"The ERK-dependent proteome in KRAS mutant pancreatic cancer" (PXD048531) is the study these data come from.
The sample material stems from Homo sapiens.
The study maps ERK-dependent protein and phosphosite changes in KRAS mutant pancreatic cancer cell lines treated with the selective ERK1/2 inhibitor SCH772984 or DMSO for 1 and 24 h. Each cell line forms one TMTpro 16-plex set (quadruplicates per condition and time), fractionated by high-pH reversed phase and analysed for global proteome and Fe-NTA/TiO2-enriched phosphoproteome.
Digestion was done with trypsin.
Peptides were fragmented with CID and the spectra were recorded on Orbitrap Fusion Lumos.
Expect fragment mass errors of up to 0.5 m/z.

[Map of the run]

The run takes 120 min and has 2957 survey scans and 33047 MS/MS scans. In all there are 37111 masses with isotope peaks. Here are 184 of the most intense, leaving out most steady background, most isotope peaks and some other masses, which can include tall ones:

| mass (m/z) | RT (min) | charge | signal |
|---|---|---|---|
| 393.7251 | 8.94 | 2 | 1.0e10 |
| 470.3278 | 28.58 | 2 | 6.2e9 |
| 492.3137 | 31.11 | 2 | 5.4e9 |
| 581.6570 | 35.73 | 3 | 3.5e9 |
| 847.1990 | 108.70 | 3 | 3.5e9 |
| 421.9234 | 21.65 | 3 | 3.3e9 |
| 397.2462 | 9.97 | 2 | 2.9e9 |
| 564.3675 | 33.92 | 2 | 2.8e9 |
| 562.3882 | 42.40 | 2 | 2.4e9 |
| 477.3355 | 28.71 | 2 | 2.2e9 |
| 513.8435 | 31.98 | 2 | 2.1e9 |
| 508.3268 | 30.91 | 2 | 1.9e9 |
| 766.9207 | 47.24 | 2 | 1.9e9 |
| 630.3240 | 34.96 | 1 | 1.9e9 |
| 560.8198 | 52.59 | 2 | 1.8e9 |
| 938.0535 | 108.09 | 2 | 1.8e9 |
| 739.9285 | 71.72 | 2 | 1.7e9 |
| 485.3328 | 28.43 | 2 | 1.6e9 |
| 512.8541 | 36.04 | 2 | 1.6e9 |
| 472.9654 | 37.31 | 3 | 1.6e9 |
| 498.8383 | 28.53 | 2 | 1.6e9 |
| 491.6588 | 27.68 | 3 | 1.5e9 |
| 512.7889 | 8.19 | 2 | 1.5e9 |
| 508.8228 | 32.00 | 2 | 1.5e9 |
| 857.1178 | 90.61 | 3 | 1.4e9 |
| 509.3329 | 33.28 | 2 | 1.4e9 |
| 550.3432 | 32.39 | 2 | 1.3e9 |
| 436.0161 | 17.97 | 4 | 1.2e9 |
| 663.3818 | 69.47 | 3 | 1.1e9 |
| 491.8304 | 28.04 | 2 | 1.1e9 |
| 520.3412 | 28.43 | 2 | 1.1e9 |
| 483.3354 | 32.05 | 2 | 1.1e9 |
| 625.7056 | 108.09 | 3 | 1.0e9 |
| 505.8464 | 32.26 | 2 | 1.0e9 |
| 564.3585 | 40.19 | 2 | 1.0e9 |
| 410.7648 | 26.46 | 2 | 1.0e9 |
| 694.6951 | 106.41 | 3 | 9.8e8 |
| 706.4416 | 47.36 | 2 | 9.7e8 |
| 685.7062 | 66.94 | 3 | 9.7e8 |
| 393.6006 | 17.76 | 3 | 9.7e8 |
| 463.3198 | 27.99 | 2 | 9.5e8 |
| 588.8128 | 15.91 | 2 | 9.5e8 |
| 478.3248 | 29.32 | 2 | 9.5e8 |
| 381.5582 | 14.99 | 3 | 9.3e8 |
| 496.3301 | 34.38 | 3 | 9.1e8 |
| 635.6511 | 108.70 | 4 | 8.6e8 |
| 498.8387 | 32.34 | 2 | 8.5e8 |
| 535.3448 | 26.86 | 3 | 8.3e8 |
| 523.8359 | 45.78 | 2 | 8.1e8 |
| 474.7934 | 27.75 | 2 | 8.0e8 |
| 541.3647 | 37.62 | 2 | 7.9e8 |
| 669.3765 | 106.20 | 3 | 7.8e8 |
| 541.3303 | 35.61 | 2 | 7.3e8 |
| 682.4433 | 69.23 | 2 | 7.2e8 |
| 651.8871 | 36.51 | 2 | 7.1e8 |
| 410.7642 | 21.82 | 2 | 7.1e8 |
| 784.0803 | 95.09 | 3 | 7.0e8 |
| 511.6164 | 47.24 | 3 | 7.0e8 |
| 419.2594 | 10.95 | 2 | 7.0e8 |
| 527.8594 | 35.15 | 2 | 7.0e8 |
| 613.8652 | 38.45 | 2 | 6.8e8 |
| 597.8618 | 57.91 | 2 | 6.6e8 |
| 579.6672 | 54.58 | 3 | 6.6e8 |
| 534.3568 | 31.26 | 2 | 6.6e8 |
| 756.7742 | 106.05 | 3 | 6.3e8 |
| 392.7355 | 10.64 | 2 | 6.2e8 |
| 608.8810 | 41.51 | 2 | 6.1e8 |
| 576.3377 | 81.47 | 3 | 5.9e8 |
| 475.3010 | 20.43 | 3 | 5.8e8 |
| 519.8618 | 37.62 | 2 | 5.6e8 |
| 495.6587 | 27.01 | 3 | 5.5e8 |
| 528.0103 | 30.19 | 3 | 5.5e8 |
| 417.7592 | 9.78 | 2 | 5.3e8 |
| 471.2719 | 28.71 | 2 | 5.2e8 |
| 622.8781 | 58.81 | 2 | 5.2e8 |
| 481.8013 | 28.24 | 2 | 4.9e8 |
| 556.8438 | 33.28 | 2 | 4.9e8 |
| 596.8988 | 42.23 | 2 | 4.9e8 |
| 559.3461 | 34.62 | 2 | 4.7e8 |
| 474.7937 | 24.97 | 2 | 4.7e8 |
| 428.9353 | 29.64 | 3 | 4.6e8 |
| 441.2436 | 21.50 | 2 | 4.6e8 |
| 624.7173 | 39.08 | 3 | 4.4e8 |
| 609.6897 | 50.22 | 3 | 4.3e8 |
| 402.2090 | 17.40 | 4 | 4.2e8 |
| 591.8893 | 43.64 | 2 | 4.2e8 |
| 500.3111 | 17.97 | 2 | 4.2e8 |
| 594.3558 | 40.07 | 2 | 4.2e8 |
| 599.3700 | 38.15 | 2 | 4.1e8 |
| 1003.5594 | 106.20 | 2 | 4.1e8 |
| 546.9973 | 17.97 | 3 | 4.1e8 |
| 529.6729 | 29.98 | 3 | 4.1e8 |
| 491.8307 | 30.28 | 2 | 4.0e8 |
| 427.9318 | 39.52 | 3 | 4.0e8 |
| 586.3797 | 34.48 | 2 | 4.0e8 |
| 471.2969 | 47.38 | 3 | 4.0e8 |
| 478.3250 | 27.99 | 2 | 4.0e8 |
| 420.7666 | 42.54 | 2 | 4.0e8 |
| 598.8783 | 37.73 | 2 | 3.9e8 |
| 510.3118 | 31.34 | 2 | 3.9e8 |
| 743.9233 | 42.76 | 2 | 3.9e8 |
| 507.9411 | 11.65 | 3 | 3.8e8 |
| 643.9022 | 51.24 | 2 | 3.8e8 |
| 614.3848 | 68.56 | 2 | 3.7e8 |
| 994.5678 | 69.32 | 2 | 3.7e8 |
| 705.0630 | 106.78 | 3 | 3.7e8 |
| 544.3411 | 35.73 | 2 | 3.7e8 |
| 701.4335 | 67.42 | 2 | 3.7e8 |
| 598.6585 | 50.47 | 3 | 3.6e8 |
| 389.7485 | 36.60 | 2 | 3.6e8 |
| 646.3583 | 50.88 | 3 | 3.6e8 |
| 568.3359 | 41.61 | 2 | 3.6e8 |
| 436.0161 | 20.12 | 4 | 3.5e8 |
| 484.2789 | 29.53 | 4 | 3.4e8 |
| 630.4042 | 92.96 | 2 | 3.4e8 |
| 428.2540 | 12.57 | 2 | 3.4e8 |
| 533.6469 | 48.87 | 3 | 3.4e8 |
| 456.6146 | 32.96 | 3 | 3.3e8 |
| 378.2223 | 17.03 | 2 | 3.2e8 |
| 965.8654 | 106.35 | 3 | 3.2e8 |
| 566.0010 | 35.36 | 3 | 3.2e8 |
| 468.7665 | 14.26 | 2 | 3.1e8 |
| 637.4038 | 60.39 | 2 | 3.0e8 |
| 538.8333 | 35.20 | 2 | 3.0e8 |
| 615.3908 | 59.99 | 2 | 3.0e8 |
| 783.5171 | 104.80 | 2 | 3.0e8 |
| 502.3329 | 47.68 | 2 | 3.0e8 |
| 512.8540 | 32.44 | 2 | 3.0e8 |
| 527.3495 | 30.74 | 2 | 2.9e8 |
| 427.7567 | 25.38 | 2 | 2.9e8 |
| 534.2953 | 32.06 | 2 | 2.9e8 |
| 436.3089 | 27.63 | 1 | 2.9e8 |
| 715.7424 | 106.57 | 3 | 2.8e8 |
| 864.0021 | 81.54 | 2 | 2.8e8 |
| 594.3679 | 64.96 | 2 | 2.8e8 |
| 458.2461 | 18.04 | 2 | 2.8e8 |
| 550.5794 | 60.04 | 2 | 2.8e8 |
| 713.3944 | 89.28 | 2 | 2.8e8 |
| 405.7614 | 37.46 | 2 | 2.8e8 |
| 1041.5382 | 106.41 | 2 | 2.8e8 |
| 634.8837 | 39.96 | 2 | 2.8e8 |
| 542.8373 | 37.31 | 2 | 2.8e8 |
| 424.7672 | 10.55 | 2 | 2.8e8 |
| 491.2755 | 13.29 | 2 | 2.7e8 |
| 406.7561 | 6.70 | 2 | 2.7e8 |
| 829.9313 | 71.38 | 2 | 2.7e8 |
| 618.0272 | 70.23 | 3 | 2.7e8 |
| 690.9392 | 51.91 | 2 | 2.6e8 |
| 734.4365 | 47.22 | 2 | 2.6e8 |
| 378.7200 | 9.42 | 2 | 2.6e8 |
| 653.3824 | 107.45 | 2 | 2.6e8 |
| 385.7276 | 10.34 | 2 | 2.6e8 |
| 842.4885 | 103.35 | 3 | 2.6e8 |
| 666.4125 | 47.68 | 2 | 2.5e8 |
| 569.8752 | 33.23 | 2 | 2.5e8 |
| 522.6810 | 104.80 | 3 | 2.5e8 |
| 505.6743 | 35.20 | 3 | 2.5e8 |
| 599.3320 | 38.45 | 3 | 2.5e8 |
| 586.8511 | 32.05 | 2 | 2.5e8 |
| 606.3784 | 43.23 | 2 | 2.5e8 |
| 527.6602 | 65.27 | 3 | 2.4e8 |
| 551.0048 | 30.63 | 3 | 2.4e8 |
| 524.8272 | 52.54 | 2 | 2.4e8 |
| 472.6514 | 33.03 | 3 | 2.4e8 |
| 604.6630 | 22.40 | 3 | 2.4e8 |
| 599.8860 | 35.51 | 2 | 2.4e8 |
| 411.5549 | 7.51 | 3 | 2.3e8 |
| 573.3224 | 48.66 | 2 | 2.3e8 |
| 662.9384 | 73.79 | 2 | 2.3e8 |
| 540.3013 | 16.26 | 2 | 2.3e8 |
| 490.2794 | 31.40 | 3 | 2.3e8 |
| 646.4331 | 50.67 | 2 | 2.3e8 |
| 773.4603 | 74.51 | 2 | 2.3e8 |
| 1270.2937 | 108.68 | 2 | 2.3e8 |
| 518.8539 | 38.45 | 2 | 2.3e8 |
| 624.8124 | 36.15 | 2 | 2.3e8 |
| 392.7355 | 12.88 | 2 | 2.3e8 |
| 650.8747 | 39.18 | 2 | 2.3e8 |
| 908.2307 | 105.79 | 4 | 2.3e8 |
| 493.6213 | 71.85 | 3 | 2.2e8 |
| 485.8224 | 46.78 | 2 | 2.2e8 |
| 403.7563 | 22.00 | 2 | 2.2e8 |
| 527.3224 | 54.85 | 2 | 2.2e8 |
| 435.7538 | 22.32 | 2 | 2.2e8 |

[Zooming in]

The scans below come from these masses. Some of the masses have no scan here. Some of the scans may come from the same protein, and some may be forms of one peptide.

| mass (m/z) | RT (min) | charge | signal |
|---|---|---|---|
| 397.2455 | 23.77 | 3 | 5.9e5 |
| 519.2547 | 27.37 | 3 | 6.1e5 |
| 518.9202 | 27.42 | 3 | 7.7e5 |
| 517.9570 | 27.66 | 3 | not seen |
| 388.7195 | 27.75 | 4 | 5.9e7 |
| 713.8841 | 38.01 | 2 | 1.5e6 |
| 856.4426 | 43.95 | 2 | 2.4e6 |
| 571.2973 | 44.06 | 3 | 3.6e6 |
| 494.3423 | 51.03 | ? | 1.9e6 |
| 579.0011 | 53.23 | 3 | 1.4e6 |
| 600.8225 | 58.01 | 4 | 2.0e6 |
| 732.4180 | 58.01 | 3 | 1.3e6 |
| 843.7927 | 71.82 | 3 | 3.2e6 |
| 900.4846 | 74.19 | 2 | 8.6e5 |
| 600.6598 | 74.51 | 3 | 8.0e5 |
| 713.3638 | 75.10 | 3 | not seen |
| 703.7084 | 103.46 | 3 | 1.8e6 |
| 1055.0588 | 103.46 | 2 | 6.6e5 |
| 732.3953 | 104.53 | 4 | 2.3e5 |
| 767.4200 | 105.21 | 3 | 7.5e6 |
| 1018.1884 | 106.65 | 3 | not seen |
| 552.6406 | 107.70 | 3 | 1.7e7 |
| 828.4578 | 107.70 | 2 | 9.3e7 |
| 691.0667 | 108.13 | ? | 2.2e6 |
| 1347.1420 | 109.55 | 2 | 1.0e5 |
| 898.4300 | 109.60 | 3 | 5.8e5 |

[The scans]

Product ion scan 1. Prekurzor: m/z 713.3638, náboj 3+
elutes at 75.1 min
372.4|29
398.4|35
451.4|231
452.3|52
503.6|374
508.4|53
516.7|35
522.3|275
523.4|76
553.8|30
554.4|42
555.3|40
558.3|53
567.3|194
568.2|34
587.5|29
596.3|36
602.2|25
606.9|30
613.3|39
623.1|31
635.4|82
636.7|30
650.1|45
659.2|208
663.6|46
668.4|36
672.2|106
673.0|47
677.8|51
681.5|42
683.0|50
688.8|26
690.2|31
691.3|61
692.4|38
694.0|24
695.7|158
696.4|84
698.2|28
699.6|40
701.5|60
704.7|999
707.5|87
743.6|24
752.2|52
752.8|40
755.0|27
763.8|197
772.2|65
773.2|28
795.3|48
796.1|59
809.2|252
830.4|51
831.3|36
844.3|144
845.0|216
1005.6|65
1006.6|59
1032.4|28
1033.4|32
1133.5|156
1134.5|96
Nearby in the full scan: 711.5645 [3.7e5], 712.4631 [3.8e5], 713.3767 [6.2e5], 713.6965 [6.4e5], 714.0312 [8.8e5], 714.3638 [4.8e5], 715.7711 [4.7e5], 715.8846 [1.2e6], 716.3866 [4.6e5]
Call: (+304.21)-C(+57.02)C(+57.02)M(+15.99)PYTPIC(+57.02)IAK(+304.21), probability 0.99
From: Xaa-Pro aminopeptidase 1 (XPNPEP1, Q9NQW7)
Peak annotations: 503.6: y6++, 522.3: y2, 809.2: b10++, 451.4: y1, 567.3: b6++, 1133.5: b6, 844.3: b11++, 672.2: b8++, 1134.5: b6 13C, 707.5: prec-H2O+++, 635.4: y3, 523.4: y2 13C, 772.2: b3, 1005.6: y6, 452.3: y1 13C, 553.8: y7++, 773.2: b3 13C, 1032.4: b5

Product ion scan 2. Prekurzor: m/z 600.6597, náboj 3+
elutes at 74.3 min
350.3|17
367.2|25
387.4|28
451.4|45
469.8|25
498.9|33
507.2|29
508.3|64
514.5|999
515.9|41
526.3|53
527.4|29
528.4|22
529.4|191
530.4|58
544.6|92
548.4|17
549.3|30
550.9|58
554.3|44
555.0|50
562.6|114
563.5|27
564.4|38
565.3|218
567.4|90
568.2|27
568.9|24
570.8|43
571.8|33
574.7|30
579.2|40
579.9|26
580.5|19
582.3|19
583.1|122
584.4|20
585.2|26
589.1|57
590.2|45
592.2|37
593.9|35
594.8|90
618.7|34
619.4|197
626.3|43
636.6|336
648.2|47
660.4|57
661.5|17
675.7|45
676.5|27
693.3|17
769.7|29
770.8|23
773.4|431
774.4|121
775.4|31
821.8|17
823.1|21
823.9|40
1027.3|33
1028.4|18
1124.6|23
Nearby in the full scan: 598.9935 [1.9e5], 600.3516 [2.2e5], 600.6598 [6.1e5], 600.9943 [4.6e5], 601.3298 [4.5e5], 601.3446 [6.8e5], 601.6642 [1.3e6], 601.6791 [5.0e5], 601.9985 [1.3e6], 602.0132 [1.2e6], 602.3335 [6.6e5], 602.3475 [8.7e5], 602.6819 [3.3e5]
Call: (+304.21)-EPELPC(+57.02)GLAPAVSR, probability 0.90
From: Gem-associated protein 5 (GEMIN5, Q8TEQ6)
Peak annotations: 514.5: y10++, 773.4: b4, 636.6: b9++, 529.4: y5, 774.4: b4 13C, 562.6: y11-NH3++, 544.6: b7++, 594.8: prec-H2O+++, 530.4: y5 13C, 660.4: b3, 661.5: b3 13C

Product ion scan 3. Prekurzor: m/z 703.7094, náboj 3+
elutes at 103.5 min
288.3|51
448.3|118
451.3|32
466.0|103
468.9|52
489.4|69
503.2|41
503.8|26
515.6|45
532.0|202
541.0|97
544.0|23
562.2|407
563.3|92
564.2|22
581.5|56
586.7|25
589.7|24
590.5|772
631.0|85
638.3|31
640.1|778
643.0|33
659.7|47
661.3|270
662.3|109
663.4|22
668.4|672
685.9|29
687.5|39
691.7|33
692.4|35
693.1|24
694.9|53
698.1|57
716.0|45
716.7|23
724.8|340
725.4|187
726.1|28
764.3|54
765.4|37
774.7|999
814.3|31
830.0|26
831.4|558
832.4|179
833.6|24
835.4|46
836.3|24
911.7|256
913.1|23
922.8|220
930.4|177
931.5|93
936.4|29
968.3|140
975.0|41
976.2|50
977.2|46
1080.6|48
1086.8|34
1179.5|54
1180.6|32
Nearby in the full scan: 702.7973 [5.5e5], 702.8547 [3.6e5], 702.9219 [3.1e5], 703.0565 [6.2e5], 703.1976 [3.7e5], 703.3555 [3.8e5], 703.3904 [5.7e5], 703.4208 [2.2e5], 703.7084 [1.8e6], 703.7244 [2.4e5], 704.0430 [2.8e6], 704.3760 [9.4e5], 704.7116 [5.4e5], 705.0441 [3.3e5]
Call: (+304.21)-AIN(+0.98)C(+57.02)ATSGVVGLVNC(+57.02)LR, probability 0.98
From: Fatty acid synthase (FASN, P49327)
Peak annotations: 774.7: b13++, 640.1: b10++, 590.5: b9++, 668.4: b11++, 831.4: y7, 562.2: y4, 724.8: b12++, 661.3: y5, 911.7: b15++, 532.0: b8-H2O++, 832.4: y7 13C, 930.4: y8, 968.3: b16++, 448.3: y3, 662.3: y5 13C, 466.0: y8++, 541.0: b8++, 931.5: y8 13C, 563.3: y4 13C, 631.0: b10-H2O++, 489.4: b2, 764.3: b4, 1179.5: b9, 1080.6: b8, 835.4: b5, 1180.6: b9 13C, 936.4: b6, 836.3: b5 13C, 544.0: y10++

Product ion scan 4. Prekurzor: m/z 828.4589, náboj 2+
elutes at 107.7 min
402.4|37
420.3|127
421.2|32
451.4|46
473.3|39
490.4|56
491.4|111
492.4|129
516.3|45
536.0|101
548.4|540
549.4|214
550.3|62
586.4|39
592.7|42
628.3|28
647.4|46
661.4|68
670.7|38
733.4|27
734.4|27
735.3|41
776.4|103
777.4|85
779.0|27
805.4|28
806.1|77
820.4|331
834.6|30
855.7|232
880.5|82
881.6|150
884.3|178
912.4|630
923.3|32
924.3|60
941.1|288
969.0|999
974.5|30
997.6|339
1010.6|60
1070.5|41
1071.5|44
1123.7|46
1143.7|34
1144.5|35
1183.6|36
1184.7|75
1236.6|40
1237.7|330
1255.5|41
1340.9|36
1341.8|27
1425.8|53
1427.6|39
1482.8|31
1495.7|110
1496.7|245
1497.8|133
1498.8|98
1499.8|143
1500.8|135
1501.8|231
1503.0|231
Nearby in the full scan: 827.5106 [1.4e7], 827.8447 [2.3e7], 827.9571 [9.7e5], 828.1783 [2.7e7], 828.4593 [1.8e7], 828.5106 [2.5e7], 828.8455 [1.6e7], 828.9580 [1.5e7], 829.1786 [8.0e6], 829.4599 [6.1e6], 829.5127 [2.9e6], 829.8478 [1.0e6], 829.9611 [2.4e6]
Call: (+304.21)-DNLEFFLAGIGR, probability 0.90
From: Fatty acid synthase (FASN, P49327)
Peak annotations: 820.4: prec-NH3++, 1237.7: b8-NH3, 420.3: b1, 776.4: b4, 880.5: y8, 647.4: b3, 516.3: b2-H2O, 1070.5: b6, 473.3: y5, 586.4: y6, 402.4: y4, 1183.6: b7, 923.3: b5, 421.2: b1 13C, 733.4: y7

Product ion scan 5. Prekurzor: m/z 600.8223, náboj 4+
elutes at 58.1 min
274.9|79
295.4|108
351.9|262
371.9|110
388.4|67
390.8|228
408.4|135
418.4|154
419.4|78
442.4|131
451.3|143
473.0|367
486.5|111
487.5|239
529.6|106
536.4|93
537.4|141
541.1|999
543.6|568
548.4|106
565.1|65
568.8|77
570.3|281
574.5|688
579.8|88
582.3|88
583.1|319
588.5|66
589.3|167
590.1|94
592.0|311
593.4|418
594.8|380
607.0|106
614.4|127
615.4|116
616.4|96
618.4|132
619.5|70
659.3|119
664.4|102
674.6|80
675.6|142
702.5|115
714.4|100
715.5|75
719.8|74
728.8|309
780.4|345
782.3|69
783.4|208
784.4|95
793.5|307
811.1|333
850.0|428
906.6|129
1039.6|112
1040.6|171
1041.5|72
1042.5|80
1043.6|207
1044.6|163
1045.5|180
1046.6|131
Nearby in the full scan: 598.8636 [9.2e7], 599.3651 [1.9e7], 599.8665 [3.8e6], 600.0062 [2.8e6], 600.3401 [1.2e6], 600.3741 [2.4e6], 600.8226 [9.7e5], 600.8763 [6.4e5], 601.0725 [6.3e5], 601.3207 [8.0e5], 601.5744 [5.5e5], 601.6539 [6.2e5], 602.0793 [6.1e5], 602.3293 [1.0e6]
Call: (+304.21)-HFLLEEDK(+304.21)PEEPTAH, probability 0.99
From: Fatty acid synthase (FASN, P49327)
Peak annotations: 541.1: b8+++, 850.0: y12++, 594.8: b7++, 473.0: b5++, 780.4: y7, 811.1: b8++, 728.8: y10++, 793.5: y11++, 351.9: b3++, 390.8: y7++, 589.3: b2, 537.4: b6++, 408.4: b4++, 442.4: b1, 906.6: y13++, 702.5: b3, 486.5: y10+++, 295.4: b2++, 607.0: y8++, 664.4: y9++, 674.6: a3

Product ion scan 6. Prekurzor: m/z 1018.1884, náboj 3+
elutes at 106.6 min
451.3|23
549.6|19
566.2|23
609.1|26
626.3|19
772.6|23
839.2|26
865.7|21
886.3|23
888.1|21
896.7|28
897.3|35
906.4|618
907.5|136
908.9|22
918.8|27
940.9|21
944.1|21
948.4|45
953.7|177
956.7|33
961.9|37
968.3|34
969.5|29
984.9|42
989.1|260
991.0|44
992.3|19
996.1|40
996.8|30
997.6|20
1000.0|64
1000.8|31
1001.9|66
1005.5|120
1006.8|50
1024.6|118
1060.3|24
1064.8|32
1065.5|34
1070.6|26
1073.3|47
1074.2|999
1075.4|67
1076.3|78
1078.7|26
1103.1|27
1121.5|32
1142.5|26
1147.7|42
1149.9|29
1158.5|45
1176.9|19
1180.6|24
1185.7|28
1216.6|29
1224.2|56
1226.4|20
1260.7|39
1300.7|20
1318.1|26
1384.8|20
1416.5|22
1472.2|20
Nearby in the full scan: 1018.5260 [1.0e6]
Call: (+304.21)-HSQDLAFLSM(+15.99)LNDIAAVPATAM(+15.99)PFR, probability 0.99
From: Fatty acid synthase (FASN, P49327)
Peak annotations: 1074.2: b17++, 906.4: y8, 989.1: b15++, 953.7: b14++, 907.5: y8 13C, 1005.5: y9, 1024.6: b16++, 1147.7: y11, 1260.7: y12, 566.2: y4

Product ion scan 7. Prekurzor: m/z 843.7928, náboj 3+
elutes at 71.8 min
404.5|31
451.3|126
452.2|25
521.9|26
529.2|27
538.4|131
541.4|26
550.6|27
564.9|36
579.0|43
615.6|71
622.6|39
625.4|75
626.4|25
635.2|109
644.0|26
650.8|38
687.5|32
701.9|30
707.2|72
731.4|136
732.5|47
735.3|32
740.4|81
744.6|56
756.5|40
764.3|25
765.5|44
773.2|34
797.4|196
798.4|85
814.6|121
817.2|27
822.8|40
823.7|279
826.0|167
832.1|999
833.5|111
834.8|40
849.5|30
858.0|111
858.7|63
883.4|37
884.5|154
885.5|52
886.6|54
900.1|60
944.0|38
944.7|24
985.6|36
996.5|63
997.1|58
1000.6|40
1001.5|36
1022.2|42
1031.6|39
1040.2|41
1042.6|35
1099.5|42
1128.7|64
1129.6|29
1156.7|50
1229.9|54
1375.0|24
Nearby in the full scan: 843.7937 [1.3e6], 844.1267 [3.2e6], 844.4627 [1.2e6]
Call: (+304.21)-VTLLTPAGATGSGGGTSGDSSK(+304.21), probability 0.99
From: Regulator of nonsense transcripts 3B (UPF3B, Q9BZI7)
Peak annotations: 823.7: b16++, 797.4: y5, 884.5: y6, 731.4: b4, 538.4: y2, 451.3: y1, 814.6: b5-H2O or b16-H2O++, 858.0: b17-H2O++, 798.4: y5 13C, 740.4: y4, 625.4: y3, 1128.7: b9, 996.5: b20++, 900.1: y18++, 1229.9: b10, 885.5: y6 13C, 1156.7: y10, 732.5: b4 13C, 765.5: y15++, 1099.5: y9, 1040.2: b21++, 1000.6: b7, 650.8: y12++, 985.6: y7, 1042.6: y8, 687.5: b12++, 849.5: y17++, 1129.6: b9 13C, 644.0: b11++, 452.2: y1 13C, 626.4: y3 13C

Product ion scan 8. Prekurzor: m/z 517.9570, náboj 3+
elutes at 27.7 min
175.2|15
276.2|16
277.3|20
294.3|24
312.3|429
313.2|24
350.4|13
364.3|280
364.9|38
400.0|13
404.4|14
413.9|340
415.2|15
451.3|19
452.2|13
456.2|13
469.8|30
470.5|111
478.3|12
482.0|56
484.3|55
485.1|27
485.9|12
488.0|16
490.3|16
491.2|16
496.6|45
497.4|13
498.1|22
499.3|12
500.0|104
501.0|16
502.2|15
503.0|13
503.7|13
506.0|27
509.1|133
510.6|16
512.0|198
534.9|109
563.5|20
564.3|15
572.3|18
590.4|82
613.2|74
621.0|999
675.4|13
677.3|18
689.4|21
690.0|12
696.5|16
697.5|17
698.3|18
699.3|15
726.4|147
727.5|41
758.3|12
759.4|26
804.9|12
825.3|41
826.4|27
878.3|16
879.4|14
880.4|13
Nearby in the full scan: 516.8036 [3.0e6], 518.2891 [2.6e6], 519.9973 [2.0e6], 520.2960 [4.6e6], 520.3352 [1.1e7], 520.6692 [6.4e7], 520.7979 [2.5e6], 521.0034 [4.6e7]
Call: (+304.21)-VSVHVIEGDHR, probability 0.99
From: Fatty acid synthase (FASN, P49327)
Peak annotations: 621.0: b9++, 312.3: y2, 512.0: prec-H2O+++, 726.4: y6, 470.5: b6++, 534.9: b7++, 590.4: b3, 613.2: y5, 482.0: y8++, 484.3: y4, 825.3: y7, 294.3: y2-H2O, 689.4: b10++

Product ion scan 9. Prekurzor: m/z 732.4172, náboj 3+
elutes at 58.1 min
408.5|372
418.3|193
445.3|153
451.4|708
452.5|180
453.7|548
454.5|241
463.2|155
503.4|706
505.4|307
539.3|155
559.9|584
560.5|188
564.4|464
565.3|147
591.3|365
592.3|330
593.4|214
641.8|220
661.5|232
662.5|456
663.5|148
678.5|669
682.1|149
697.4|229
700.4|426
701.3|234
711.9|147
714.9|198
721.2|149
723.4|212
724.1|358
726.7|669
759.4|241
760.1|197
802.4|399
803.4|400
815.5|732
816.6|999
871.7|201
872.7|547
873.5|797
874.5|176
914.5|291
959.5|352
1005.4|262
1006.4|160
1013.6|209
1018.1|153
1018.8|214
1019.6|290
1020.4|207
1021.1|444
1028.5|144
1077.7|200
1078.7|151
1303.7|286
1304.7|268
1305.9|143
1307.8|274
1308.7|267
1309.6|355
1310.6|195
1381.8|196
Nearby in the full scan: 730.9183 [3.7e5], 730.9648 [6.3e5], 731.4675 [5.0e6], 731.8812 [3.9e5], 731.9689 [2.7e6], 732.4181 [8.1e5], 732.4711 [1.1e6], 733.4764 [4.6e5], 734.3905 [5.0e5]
Call: (+304.21)-ASGSNNAVIYVHNLK(+304.21), probability 0.99
From: Gem-associated protein 5 (GEMIN5, Q8TEQ6)
Peak annotations: 816.6: b13++, 815.5: y4, 451.4: y1, 503.4: b8++, 678.5: y3, 726.7: prec-H2O+++, 559.9: b9++, 453.7: b7++, 564.4: y2, 408.5: y4++, 914.5: y5, 1005.4: b8, 759.4: b12++, 641.8: b10++, 1077.7: y6, 452.5: y1 13C, 1006.4: b8 13C, 463.2: b2, 539.3: y6++, 1078.7: y6 13C, 682.1: b11-H2O++, 721.2: b5, 565.3: y2 13C

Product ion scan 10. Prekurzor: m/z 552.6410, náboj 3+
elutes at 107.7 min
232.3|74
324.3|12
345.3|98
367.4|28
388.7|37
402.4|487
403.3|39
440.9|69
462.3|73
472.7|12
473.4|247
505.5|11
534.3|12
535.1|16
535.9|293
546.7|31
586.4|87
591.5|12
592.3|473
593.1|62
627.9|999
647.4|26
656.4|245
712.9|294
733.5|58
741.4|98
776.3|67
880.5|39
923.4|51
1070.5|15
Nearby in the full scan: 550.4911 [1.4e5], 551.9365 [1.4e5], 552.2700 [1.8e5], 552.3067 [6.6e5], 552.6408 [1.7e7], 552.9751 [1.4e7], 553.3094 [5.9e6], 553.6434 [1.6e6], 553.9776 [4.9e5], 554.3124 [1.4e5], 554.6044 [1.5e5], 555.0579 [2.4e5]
Same neutral mass as scan 4, in a different charge state and at about the same time. Recurring here: that scan's b4, b5, b6, y4, y5, y6, y7 and y8.
Call: (+304.21)-DNLEFFLAGIGR, probability 0.99
From: Fatty acid synthase (FASN, P49327)
Peak annotations: 627.9: b8++, 402.4: y4, 592.3: b7++, 712.9: b10++, 535.9: b6++, 473.4: y5, 656.4: b9++, 345.3: y3, 741.4: b11++, 586.4: y6, 232.3: y2, 462.3: b5++, 440.9: y8++, 776.3: b4, 733.5: y7, 923.4: b5, 403.3: y4 13C, 880.5: y8, 388.7: b4++, 546.7: prec-H2O+++, 367.4: y7++, 647.4: b3, 1070.5: b6, 534.3: b2

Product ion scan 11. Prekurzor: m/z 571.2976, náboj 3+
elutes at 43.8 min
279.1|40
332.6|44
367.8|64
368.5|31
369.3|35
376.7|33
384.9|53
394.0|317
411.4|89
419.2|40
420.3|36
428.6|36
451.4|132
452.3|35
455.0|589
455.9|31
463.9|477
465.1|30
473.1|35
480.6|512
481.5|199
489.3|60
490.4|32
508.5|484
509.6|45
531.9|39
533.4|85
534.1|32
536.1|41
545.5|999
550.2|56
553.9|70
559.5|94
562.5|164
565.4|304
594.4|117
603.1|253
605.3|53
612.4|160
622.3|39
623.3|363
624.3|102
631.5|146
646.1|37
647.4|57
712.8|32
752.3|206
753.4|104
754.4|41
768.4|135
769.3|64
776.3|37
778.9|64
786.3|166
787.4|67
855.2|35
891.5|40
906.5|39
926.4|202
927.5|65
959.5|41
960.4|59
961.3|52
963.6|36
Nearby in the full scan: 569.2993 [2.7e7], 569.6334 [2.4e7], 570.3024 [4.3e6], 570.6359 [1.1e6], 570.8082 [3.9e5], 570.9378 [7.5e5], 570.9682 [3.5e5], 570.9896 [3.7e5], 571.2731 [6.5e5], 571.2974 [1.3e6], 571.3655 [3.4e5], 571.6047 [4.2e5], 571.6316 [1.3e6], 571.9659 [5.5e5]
Call: (+304.21)-GYDQSAYDGK(+304.21), probability 0.99
From: HLA class I histocompatibility antigen, C alpha chain (HLA-C, P10321)
Peak annotations: 545.5: b7++, 455.0: b6-H2O++, 508.5: y2, 463.9: b6++, 623.3: y3, 394.0: y4++, 565.4: prec-H2O+++, 603.1: b8++, 926.4: b6, 786.3: y4, 612.4: a3, 631.5: b9++, 768.4: b4, 451.4: y1, 594.4: y8++, 624.3: y3 13C, 787.4: y4 13C, 769.3: b4 13C, 605.3: y3-H2O, 509.6: y2 13C, 452.3: y1 13C

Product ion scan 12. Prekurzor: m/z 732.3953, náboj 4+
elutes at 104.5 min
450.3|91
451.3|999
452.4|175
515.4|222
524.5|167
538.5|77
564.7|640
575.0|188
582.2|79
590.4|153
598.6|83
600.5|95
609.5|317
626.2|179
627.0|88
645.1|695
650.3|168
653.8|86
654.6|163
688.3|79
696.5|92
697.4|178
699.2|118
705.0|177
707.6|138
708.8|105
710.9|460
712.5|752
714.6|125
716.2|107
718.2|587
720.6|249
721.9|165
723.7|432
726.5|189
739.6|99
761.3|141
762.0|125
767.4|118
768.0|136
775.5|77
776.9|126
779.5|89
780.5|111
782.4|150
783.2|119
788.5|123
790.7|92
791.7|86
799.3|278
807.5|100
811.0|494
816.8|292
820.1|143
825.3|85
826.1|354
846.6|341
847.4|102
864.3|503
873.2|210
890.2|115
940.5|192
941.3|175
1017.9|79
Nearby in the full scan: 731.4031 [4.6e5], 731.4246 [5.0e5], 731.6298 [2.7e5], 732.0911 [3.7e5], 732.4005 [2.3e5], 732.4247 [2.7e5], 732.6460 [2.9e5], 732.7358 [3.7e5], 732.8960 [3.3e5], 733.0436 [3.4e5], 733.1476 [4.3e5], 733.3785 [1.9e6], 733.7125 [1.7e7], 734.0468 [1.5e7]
Call: (+304.21)-GEVPC(+57.02)TVTSASPLEEATLSELK(+304.21), probability 0.90
From: ATP synthase peripheral stalk subunit OSCP, mitochondrial (ATP5PO, P48047)
Peak annotations: 451.3: y1, 564.7: y2, 811.0: y12++, 846.6: y13++, 940.5: y15++, 697.4: b11++, 452.4: y1 13C, 590.4: b3, 767.4: y11++, 890.2: y14++, 780.5: y4, 1017.9: b17++, 688.3: b11-H2O++

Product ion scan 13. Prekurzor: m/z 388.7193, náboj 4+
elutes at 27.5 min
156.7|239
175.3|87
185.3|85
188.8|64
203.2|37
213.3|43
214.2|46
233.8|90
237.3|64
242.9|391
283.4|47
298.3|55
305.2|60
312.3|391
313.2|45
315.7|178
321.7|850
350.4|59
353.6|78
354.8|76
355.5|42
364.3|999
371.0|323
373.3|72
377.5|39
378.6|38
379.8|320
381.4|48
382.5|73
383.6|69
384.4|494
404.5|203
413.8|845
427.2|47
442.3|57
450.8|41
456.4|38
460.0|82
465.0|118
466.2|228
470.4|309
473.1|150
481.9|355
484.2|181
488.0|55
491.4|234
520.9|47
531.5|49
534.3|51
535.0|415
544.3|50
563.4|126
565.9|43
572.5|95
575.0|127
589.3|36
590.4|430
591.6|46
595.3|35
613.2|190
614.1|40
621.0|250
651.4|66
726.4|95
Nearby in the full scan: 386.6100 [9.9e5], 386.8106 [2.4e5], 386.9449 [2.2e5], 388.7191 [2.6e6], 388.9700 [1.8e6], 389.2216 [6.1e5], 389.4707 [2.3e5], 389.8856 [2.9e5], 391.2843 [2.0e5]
The same neutral mass as scan 8, in a different charge state and at about the same time. The peaks in common include scan 8's b6++, b7++, b9++, y2, y4, y5, y6 and y8++.
Call: (+304.21)-VSVHVIEGDHR, probability 0.99
From: Fatty acid synthase (FASN, P49327)
Peak annotations: 321.7: y8+++, 384.4: prec-H2O++++, 590.4: b3, 535.0: b7++, 312.3: y2, 242.9: y6+++ or y4++, 481.9: y8++, 470.4: b6++, 621.0: b9++, 156.7: y2++, 491.4: b2, 466.2: y4-H2O, 613.2: y5, 484.2: y4, 575.0: y10++, 563.4: b8++, 572.5: b3-H2O, 726.4: y6, 175.3: y1, 460.0: b10+++, 531.5: y9++, 427.2: y3, 614.1: y5 13C

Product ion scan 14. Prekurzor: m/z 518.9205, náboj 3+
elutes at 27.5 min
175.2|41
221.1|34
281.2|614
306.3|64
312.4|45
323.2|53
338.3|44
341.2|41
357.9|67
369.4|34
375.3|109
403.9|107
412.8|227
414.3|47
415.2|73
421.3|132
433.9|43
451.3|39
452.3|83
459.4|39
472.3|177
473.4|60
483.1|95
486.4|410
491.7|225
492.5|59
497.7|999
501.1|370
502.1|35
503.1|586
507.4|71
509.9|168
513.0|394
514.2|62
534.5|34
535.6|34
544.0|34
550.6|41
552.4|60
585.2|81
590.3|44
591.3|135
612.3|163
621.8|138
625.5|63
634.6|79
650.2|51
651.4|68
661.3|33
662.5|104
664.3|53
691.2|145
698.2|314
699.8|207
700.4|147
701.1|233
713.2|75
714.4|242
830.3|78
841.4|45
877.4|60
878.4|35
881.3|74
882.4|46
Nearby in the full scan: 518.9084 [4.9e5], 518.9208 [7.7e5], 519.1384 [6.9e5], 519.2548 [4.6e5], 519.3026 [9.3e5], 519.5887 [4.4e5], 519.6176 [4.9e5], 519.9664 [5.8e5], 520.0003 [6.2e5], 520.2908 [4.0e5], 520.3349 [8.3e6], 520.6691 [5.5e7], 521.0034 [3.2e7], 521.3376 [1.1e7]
Call: (+304.21)-M(+15.99)FDQQIC(+57.02)HR, probability 0.99
From: A-kinase anchor protein 13 (AKAP13, Q12802)
Peak annotations: 281.2: y6+++, 513.0: prec-H2O+++, 714.4: b3, 412.8: b4-H2O++ or y6-NH3++, 472.3: y3, 691.2: b8++, 421.3: y6++, 452.3: b1, 585.2: y4, 473.4: y3 13C, 552.4: y8++, 841.4: y6, 312.4: y2, 175.2: y1

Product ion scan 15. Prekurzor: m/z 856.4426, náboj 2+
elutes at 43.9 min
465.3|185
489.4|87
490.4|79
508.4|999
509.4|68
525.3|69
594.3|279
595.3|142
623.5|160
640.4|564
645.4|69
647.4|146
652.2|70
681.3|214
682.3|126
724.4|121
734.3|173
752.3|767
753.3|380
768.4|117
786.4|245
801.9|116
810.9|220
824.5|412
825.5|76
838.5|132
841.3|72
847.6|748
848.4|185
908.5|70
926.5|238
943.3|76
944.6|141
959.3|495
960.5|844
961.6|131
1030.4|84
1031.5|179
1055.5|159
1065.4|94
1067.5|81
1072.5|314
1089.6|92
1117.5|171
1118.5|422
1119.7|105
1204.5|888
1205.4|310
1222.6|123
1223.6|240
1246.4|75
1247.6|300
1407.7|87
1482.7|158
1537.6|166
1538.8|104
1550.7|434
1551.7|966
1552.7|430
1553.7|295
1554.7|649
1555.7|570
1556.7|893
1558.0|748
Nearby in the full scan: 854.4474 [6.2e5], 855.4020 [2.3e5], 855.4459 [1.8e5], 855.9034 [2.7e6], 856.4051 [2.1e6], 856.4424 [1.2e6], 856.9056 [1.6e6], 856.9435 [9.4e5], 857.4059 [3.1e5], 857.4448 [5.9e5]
Same neutral mass as scan 11, at another charge and at about the same time. The peaks in common include that scan's b4, b6, y2, y3, y4 and y8++.
Call: (+304.21)-GYDQSAYDGK(+304.21), probability 0.99
From: HLA class I histocompatibility antigen, C alpha chain (HLA-C, P10321)
Peak annotations: 508.4: y2, 1204.5: b8, 847.6: prec-H2O++, 640.4: b3, 1072.5: y7, 1205.4: b8 13C, 594.3: y8++, 786.4: y4, 926.5: b6, 623.5: y3, 1055.5: y7-NH3, 944.6: y6, 768.4: b4, 1089.6: b7, 908.5: b6-H2O, 525.3: b2, 509.4: y2 13C

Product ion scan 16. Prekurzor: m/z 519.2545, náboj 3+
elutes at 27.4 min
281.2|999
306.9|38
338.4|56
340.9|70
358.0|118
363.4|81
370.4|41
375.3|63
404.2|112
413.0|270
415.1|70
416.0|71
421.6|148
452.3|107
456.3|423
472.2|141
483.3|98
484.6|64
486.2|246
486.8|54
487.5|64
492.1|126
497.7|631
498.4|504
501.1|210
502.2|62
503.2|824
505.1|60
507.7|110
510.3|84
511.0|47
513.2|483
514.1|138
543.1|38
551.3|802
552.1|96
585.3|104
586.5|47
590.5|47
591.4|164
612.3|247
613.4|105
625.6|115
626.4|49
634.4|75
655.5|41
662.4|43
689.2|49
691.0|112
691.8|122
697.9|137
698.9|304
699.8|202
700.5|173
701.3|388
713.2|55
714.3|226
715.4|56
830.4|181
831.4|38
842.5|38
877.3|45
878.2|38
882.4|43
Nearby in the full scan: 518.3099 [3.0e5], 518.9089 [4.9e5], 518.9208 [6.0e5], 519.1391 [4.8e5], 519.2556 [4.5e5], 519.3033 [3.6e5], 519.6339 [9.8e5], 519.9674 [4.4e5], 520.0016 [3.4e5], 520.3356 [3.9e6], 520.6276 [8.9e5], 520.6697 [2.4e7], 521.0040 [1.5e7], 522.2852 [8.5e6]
Call: (+304.21)-M(+15.99)FDQQIC(+57.02)HR selected as M+1, probability 0.55
From: A-kinase anchor protein 13 (AKAP13, Q12802), if the peptide is right
Peak annotations: 281.2: y6+++, 513.2: prec-H2O+++, 486.2: b5++, 714.3: b3, 421.6: y6++ or b4++, 472.2: y3, 691.0: b8++, 452.3: b1, 585.3: y4, 715.4: b3 13C, 713.2: y5, 586.5: y4 13C, 842.5: b4

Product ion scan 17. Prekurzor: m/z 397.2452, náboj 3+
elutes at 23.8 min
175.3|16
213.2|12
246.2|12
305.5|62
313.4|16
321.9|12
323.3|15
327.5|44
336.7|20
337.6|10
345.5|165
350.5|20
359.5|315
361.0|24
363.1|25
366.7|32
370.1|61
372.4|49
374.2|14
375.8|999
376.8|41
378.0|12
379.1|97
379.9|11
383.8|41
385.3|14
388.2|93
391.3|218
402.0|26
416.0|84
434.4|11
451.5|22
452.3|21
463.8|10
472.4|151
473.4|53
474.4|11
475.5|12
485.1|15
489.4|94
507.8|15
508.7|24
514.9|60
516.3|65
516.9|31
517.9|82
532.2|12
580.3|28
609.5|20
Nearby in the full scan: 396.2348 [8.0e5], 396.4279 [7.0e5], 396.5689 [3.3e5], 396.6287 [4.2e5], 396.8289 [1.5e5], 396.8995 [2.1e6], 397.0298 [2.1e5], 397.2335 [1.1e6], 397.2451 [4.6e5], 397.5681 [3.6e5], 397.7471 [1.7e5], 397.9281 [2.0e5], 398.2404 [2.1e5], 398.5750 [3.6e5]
Call: (+304.21)-AVLENALR, probability 0.55; or (+304.21)-GRRGGGGLR, probability 0.10
From: Ubiquitin recognition factor in ER-associated degradation protein 1 (UFD1, Q92890), if the peptide is right
Peak annotations (best match): 359.5: y3 or b4++, 391.3: prec-H2O+++

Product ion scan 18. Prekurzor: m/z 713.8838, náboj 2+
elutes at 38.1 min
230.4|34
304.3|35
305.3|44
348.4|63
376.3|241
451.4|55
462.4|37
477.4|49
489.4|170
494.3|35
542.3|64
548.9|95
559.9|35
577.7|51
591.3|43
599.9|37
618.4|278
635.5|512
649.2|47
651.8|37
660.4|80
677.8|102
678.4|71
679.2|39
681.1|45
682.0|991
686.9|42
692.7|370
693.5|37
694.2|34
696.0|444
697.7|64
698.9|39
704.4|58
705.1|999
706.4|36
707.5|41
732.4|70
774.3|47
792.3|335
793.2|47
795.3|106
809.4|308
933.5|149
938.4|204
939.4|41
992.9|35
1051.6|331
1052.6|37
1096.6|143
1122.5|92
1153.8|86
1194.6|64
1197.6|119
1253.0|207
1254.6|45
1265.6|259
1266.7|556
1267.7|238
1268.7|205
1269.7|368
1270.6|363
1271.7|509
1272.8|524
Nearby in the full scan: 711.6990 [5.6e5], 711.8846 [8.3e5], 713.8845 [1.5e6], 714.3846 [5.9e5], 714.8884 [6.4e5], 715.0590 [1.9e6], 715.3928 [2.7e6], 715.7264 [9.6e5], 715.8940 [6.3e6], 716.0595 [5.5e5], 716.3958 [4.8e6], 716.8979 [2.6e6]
Call: (+304.21)-ALENSNYGVR, probability 0.99
From: HEAT repeat-containing protein 5B (HEATR5B, Q9P2D3)
Peak annotations: 705.1: prec-H2O++, 1051.6: y9, 809.4: y7, 618.4: b3, 376.3: b1, 938.4: y8, 489.4: b2, 933.5: b6, 1096.6: b7, 1153.8: b8, 678.4: y6-NH3, 732.4: b4, 704.4: a4, 477.4: y4-NH3, 591.3: y5-NH3, 939.4: y8 13C, 1052.6: y9 13C, 494.3: y4

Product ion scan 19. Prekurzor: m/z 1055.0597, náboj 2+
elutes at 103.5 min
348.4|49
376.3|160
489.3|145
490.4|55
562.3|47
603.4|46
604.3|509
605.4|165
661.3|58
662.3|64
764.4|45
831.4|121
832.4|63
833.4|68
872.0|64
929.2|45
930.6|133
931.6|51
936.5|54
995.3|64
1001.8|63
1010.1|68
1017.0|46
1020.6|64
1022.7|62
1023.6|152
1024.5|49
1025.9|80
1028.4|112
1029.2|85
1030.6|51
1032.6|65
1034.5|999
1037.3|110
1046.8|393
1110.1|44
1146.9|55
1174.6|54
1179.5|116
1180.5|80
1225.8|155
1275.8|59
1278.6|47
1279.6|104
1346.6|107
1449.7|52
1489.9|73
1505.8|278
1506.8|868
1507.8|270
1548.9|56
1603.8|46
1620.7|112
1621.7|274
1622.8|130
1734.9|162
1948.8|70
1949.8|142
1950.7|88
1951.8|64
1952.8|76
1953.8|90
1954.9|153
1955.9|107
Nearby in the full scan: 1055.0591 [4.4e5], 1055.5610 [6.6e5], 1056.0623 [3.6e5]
Same neutral mass as scan 3, in a different charge state and at about the same time. The peaks in common include that scan's b2, b4, b6, b9, y4, y5, y7 and y8.
Call: (+304.21)-AIN(+0.98)C(+57.02)ATSGVVGLVNC(+57.02)LR, probability 0.95
From: Fatty acid synthase (FASN, P49327)
Peak annotations: 604.3: b3, 1505.8: y14, 605.4: b3 13C, 376.3: b1, 1023.6: b7, 489.3: b2, 930.6: y8, 831.4: y7, 1179.5: b9, 1620.7: y15, 1180.5: b9 13C, 995.3: a7, 832.4: y7 13C, 661.3: y5, 490.4: b2 13C, 936.5: b6, 931.6: y8 13C, 1024.5: b7 13C, 348.4: a1, 1278.6: b10, 562.3: y4, 1603.8: y15-NH3, 764.4: b4

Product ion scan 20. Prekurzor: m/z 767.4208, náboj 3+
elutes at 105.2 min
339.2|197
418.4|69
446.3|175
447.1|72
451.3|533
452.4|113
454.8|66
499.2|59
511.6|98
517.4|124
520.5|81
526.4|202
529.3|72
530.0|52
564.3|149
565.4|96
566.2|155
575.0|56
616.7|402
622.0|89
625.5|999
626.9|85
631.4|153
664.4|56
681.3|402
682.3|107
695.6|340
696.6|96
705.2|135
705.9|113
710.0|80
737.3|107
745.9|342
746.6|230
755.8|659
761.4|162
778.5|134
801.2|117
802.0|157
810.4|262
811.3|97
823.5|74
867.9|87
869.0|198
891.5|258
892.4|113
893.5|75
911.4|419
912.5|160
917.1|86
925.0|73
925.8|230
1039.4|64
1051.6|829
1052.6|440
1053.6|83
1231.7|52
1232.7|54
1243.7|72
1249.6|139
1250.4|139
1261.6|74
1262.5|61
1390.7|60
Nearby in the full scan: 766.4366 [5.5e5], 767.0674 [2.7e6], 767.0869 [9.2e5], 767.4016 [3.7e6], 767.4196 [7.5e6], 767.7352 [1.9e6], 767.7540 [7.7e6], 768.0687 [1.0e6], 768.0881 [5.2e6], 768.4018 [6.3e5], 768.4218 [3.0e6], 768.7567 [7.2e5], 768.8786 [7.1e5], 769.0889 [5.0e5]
Call: (+304.21)-IVFNLC(+57.02)PLQTEDDK(+304.21), probability 0.99
From: Gem-associated protein 5 (GEMIN5, Q8TEQ6)
Peak annotations: 625.5: y8++, 1051.6: b6, 451.3: y1, 1052.6: b6 13C, 911.4: y5, 681.3: y3, 745.9: b10++, 695.6: b9++, 810.4: y4, 891.5: b5, 925.8: b13++, 526.4: b6++, 446.3: b5++, 912.5: y5 13C, 566.2: y2, 631.4: b8++, 1249.6: y8, 705.2: y9++, 778.5: b4, 452.4: y1 13C, 682.3: y3 13C, 811.3: y4 13C, 867.9: b12++, 1261.6: b8, 1243.7: b8-H2O, 418.4: b1, 1039.4: y6, 1262.5: b8 13C, 499.2: b2-H2O, 664.4: b3, 575.0: b7++, 1231.7: y8-H2O

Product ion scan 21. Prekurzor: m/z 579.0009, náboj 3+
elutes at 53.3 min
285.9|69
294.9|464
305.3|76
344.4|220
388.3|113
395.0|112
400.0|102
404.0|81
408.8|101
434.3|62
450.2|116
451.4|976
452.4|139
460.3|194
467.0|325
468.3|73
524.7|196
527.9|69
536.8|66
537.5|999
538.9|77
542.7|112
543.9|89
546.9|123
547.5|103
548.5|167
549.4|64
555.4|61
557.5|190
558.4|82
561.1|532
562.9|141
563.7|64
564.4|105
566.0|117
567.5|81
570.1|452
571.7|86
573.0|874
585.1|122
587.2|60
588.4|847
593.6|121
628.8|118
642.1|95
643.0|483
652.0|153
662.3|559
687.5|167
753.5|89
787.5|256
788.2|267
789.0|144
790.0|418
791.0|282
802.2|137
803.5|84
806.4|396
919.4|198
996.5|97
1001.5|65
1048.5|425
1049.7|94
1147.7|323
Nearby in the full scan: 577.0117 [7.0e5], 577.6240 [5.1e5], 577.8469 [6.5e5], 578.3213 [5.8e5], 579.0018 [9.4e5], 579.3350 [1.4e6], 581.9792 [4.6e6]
Call: (+304.21)-ELDSGLEVHK(+304.21), probability 0.99
From: BTB/POZ domain-containing protein KCTD3 (KCTD3, Q9Y597)
Peak annotations: 537.5: y7++, 451.4: y1, 573.0: prec-H2O+++, 588.4: y2, 662.3: b3, 643.0: b9++, 294.9: y2++, 1048.5: b7, 806.4: b5, 1147.7: b8, 344.4: y3++, 919.4: b6, 524.7: b7++, 460.3: b6++, 687.5: y3, 452.4: y1 13C, 395.0: b5-H2O++, 547.5: b2, 408.8: y4++, 404.0: b5++, 434.3: b1

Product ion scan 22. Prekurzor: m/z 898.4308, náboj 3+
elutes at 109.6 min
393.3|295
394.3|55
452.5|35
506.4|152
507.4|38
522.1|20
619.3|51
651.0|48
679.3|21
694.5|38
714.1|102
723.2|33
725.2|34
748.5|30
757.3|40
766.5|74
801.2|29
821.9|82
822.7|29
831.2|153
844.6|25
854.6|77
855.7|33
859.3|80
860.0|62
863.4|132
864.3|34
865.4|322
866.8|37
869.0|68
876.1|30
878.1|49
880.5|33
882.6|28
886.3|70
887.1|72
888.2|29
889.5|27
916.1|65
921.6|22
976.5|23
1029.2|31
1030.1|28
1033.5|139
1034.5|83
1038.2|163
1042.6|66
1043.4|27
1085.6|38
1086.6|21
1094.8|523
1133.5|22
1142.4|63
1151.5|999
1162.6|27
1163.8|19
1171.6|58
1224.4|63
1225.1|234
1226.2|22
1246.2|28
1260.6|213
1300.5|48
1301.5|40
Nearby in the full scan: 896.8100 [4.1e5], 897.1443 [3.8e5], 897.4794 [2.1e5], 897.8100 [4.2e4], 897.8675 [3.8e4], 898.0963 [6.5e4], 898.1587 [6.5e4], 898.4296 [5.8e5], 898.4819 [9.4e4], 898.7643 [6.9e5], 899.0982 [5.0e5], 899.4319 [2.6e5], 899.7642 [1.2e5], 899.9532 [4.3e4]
Call: (+304.21)-FC(+57.02)LEGMEESGSEGLDELIFAR, probability 0.99
From: Cytosolic non-specific dipeptidase (CNDP2, Q96KP4)
Peak annotations: 1151.5: b18++, 1094.8: b17++, 393.3: y3, 1038.2: b16++, 831.2: b12++, 506.4: y4, 1033.5: y9, 863.4: y7, 714.1: b10-H2O++, 1034.5: y9 13C, 821.9: b12-H2O++, 859.3: b13++, 854.6: b4, 766.5: b11++, 1042.6: b6, 916.1: b14++, 1171.6: b7, 394.3: y3 13C, 619.3: y5, 507.4: y4 13C, 452.5: b1, 864.3: y7 13C, 855.7: b4 13C, 748.5: y6, 1043.4: b6 13C, 1162.6: y10, 1163.8: y10 13C

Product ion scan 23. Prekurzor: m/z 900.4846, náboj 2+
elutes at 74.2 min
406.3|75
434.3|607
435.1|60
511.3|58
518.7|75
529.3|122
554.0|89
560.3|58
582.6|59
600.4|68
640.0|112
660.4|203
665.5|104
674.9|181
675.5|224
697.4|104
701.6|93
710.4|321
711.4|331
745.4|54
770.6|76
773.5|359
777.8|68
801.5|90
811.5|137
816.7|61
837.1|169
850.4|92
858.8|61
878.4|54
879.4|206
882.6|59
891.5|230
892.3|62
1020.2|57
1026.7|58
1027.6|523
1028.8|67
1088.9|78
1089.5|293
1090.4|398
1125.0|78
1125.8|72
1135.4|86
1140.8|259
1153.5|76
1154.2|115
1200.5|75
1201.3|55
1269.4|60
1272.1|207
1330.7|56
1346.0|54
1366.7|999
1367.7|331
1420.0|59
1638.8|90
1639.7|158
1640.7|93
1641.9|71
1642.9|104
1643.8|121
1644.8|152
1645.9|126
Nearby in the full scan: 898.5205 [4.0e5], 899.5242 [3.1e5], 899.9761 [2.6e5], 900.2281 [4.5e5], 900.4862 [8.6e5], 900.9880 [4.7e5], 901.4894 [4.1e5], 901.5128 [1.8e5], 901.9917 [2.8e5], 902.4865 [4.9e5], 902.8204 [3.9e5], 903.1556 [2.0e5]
Same neutral mass as scan 2, in a different charge state and at about the same time. Shared peaks include that scan's b3, b4 and y5.
Call: (+304.21)-EPELPC(+57.02)GLAPAVSR, probability 0.99
From: Gem-associated protein 5 (GEMIN5, Q8TEQ6)
Peak annotations: 1366.7: y13, 434.3: b1, 1027.6: y10, 773.5: b4, 1367.7: y13 13C, 1140.8: y11, 891.5: prec-H2O++, 660.4: b3, 674.9: y13-H2O++, 529.3: y5, 770.6: y8, 1200.5: b8, 406.3: a1, 600.4: y6, 435.1: b1 13C, 511.3: y5-H2O, 745.4: a4

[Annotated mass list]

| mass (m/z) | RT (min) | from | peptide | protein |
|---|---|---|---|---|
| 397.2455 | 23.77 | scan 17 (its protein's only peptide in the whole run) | (+304.21)-AVLENALR (uncertain) | UFD1, if the peptide is right (rests on one peptide) |
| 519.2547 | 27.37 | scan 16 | (+304.21)-M(+15.99)FDQQIC(+57.02)HR selected as M+1 (uncertain) | AKAP13, if the peptide is right |
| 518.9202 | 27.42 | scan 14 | (+304.21)-M(+15.99)FDQQIC(+57.02)HR | AKAP13 |
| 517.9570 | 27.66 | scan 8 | (+304.21)-VSVHVIEGDHR | FASN |
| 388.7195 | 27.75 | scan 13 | (+304.21)-VSVHVIEGDHR | FASN |
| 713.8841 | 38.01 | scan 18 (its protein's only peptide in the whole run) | (+304.21)-ALENSNYGVR | HEATR5B (rests on one peptide) |
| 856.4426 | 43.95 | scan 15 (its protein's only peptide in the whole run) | (+304.21)-GYDQSAYDGK(+304.21) | HLA-C (rests on one peptide) |
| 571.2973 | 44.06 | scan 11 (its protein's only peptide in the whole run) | (+304.21)-GYDQSAYDGK(+304.21) | HLA-C (rests on one peptide) |
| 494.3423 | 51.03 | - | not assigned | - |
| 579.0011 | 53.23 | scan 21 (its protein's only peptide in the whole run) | (+304.21)-ELDSGLEVHK(+304.21) | KCTD3 (rests on one peptide) |
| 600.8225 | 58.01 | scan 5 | (+304.21)-HFLLEEDK(+304.21)PEEPTAH | FASN |
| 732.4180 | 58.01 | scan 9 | (+304.21)-ASGSNNAVIYVHNLK(+304.21) | GEMIN5 |
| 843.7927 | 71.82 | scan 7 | (+304.21)-VTLLTPAGATGSGGGTSGDSSK(+304.21) | UPF3B |
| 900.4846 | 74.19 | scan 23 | (+304.21)-EPELPC(+57.02)GLAPAVSR | GEMIN5 |
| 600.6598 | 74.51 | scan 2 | (+304.21)-EPELPC(+57.02)GLAPAVSR | GEMIN5 |
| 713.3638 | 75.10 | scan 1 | (+304.21)-C(+57.02)C(+57.02)M(+15.99)PYTPIC(+57.02)IAK(+304.21) | XPNPEP1 |
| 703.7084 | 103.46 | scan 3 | (+304.21)-AIN(+0.98)C(+57.02)ATSGVVGLVNC(+57.02)LR | FASN |
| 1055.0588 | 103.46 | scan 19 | (+304.21)-AIN(+0.98)C(+57.02)ATSGVVGLVNC(+57.02)LR | FASN |
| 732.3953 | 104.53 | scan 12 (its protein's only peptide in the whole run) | (+304.21)-GEVPC(+57.02)TVTSASPLEEATLSELK(+304.21) | ATP5PO (rests on one peptide) |
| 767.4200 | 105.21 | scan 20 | (+304.21)-IVFNLC(+57.02)PLQTEDDK(+304.21) | GEMIN5 |
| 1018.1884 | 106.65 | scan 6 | (+304.21)-HSQDLAFLSM(+15.99)LNDIAAVPATAM(+15.99)PFR | FASN |
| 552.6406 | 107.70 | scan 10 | (+304.21)-DNLEFFLAGIGR | FASN |
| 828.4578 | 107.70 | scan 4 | (+304.21)-DNLEFFLAGIGR | FASN |
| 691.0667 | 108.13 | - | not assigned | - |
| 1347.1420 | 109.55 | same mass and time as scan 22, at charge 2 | (+304.21)-FC(+57.02)LEGMEESGSEGLDELIFAR | CNDP2 |
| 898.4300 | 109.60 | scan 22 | (+304.21)-FC(+57.02)LEGMEESGSEGLDELIFAR | CNDP2 |

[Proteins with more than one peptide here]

- Scans 2, 9, 20 and 23: 3 peptides of Gem-associated protein 5 (GEMIN5, Q8TEQ6). These scans cover residues 336-349, 601-615 and 788-801 of its 1508 residues.
- Scans 3, 4, 5, 6, 8, 10, 13 and 19: 5 peptides of Fatty acid synthase (FASN, P49327). These scans cover residues 444-468, 791-802, 1445-1461, 1516-1530 and 2472-2482 of its 2511 residues.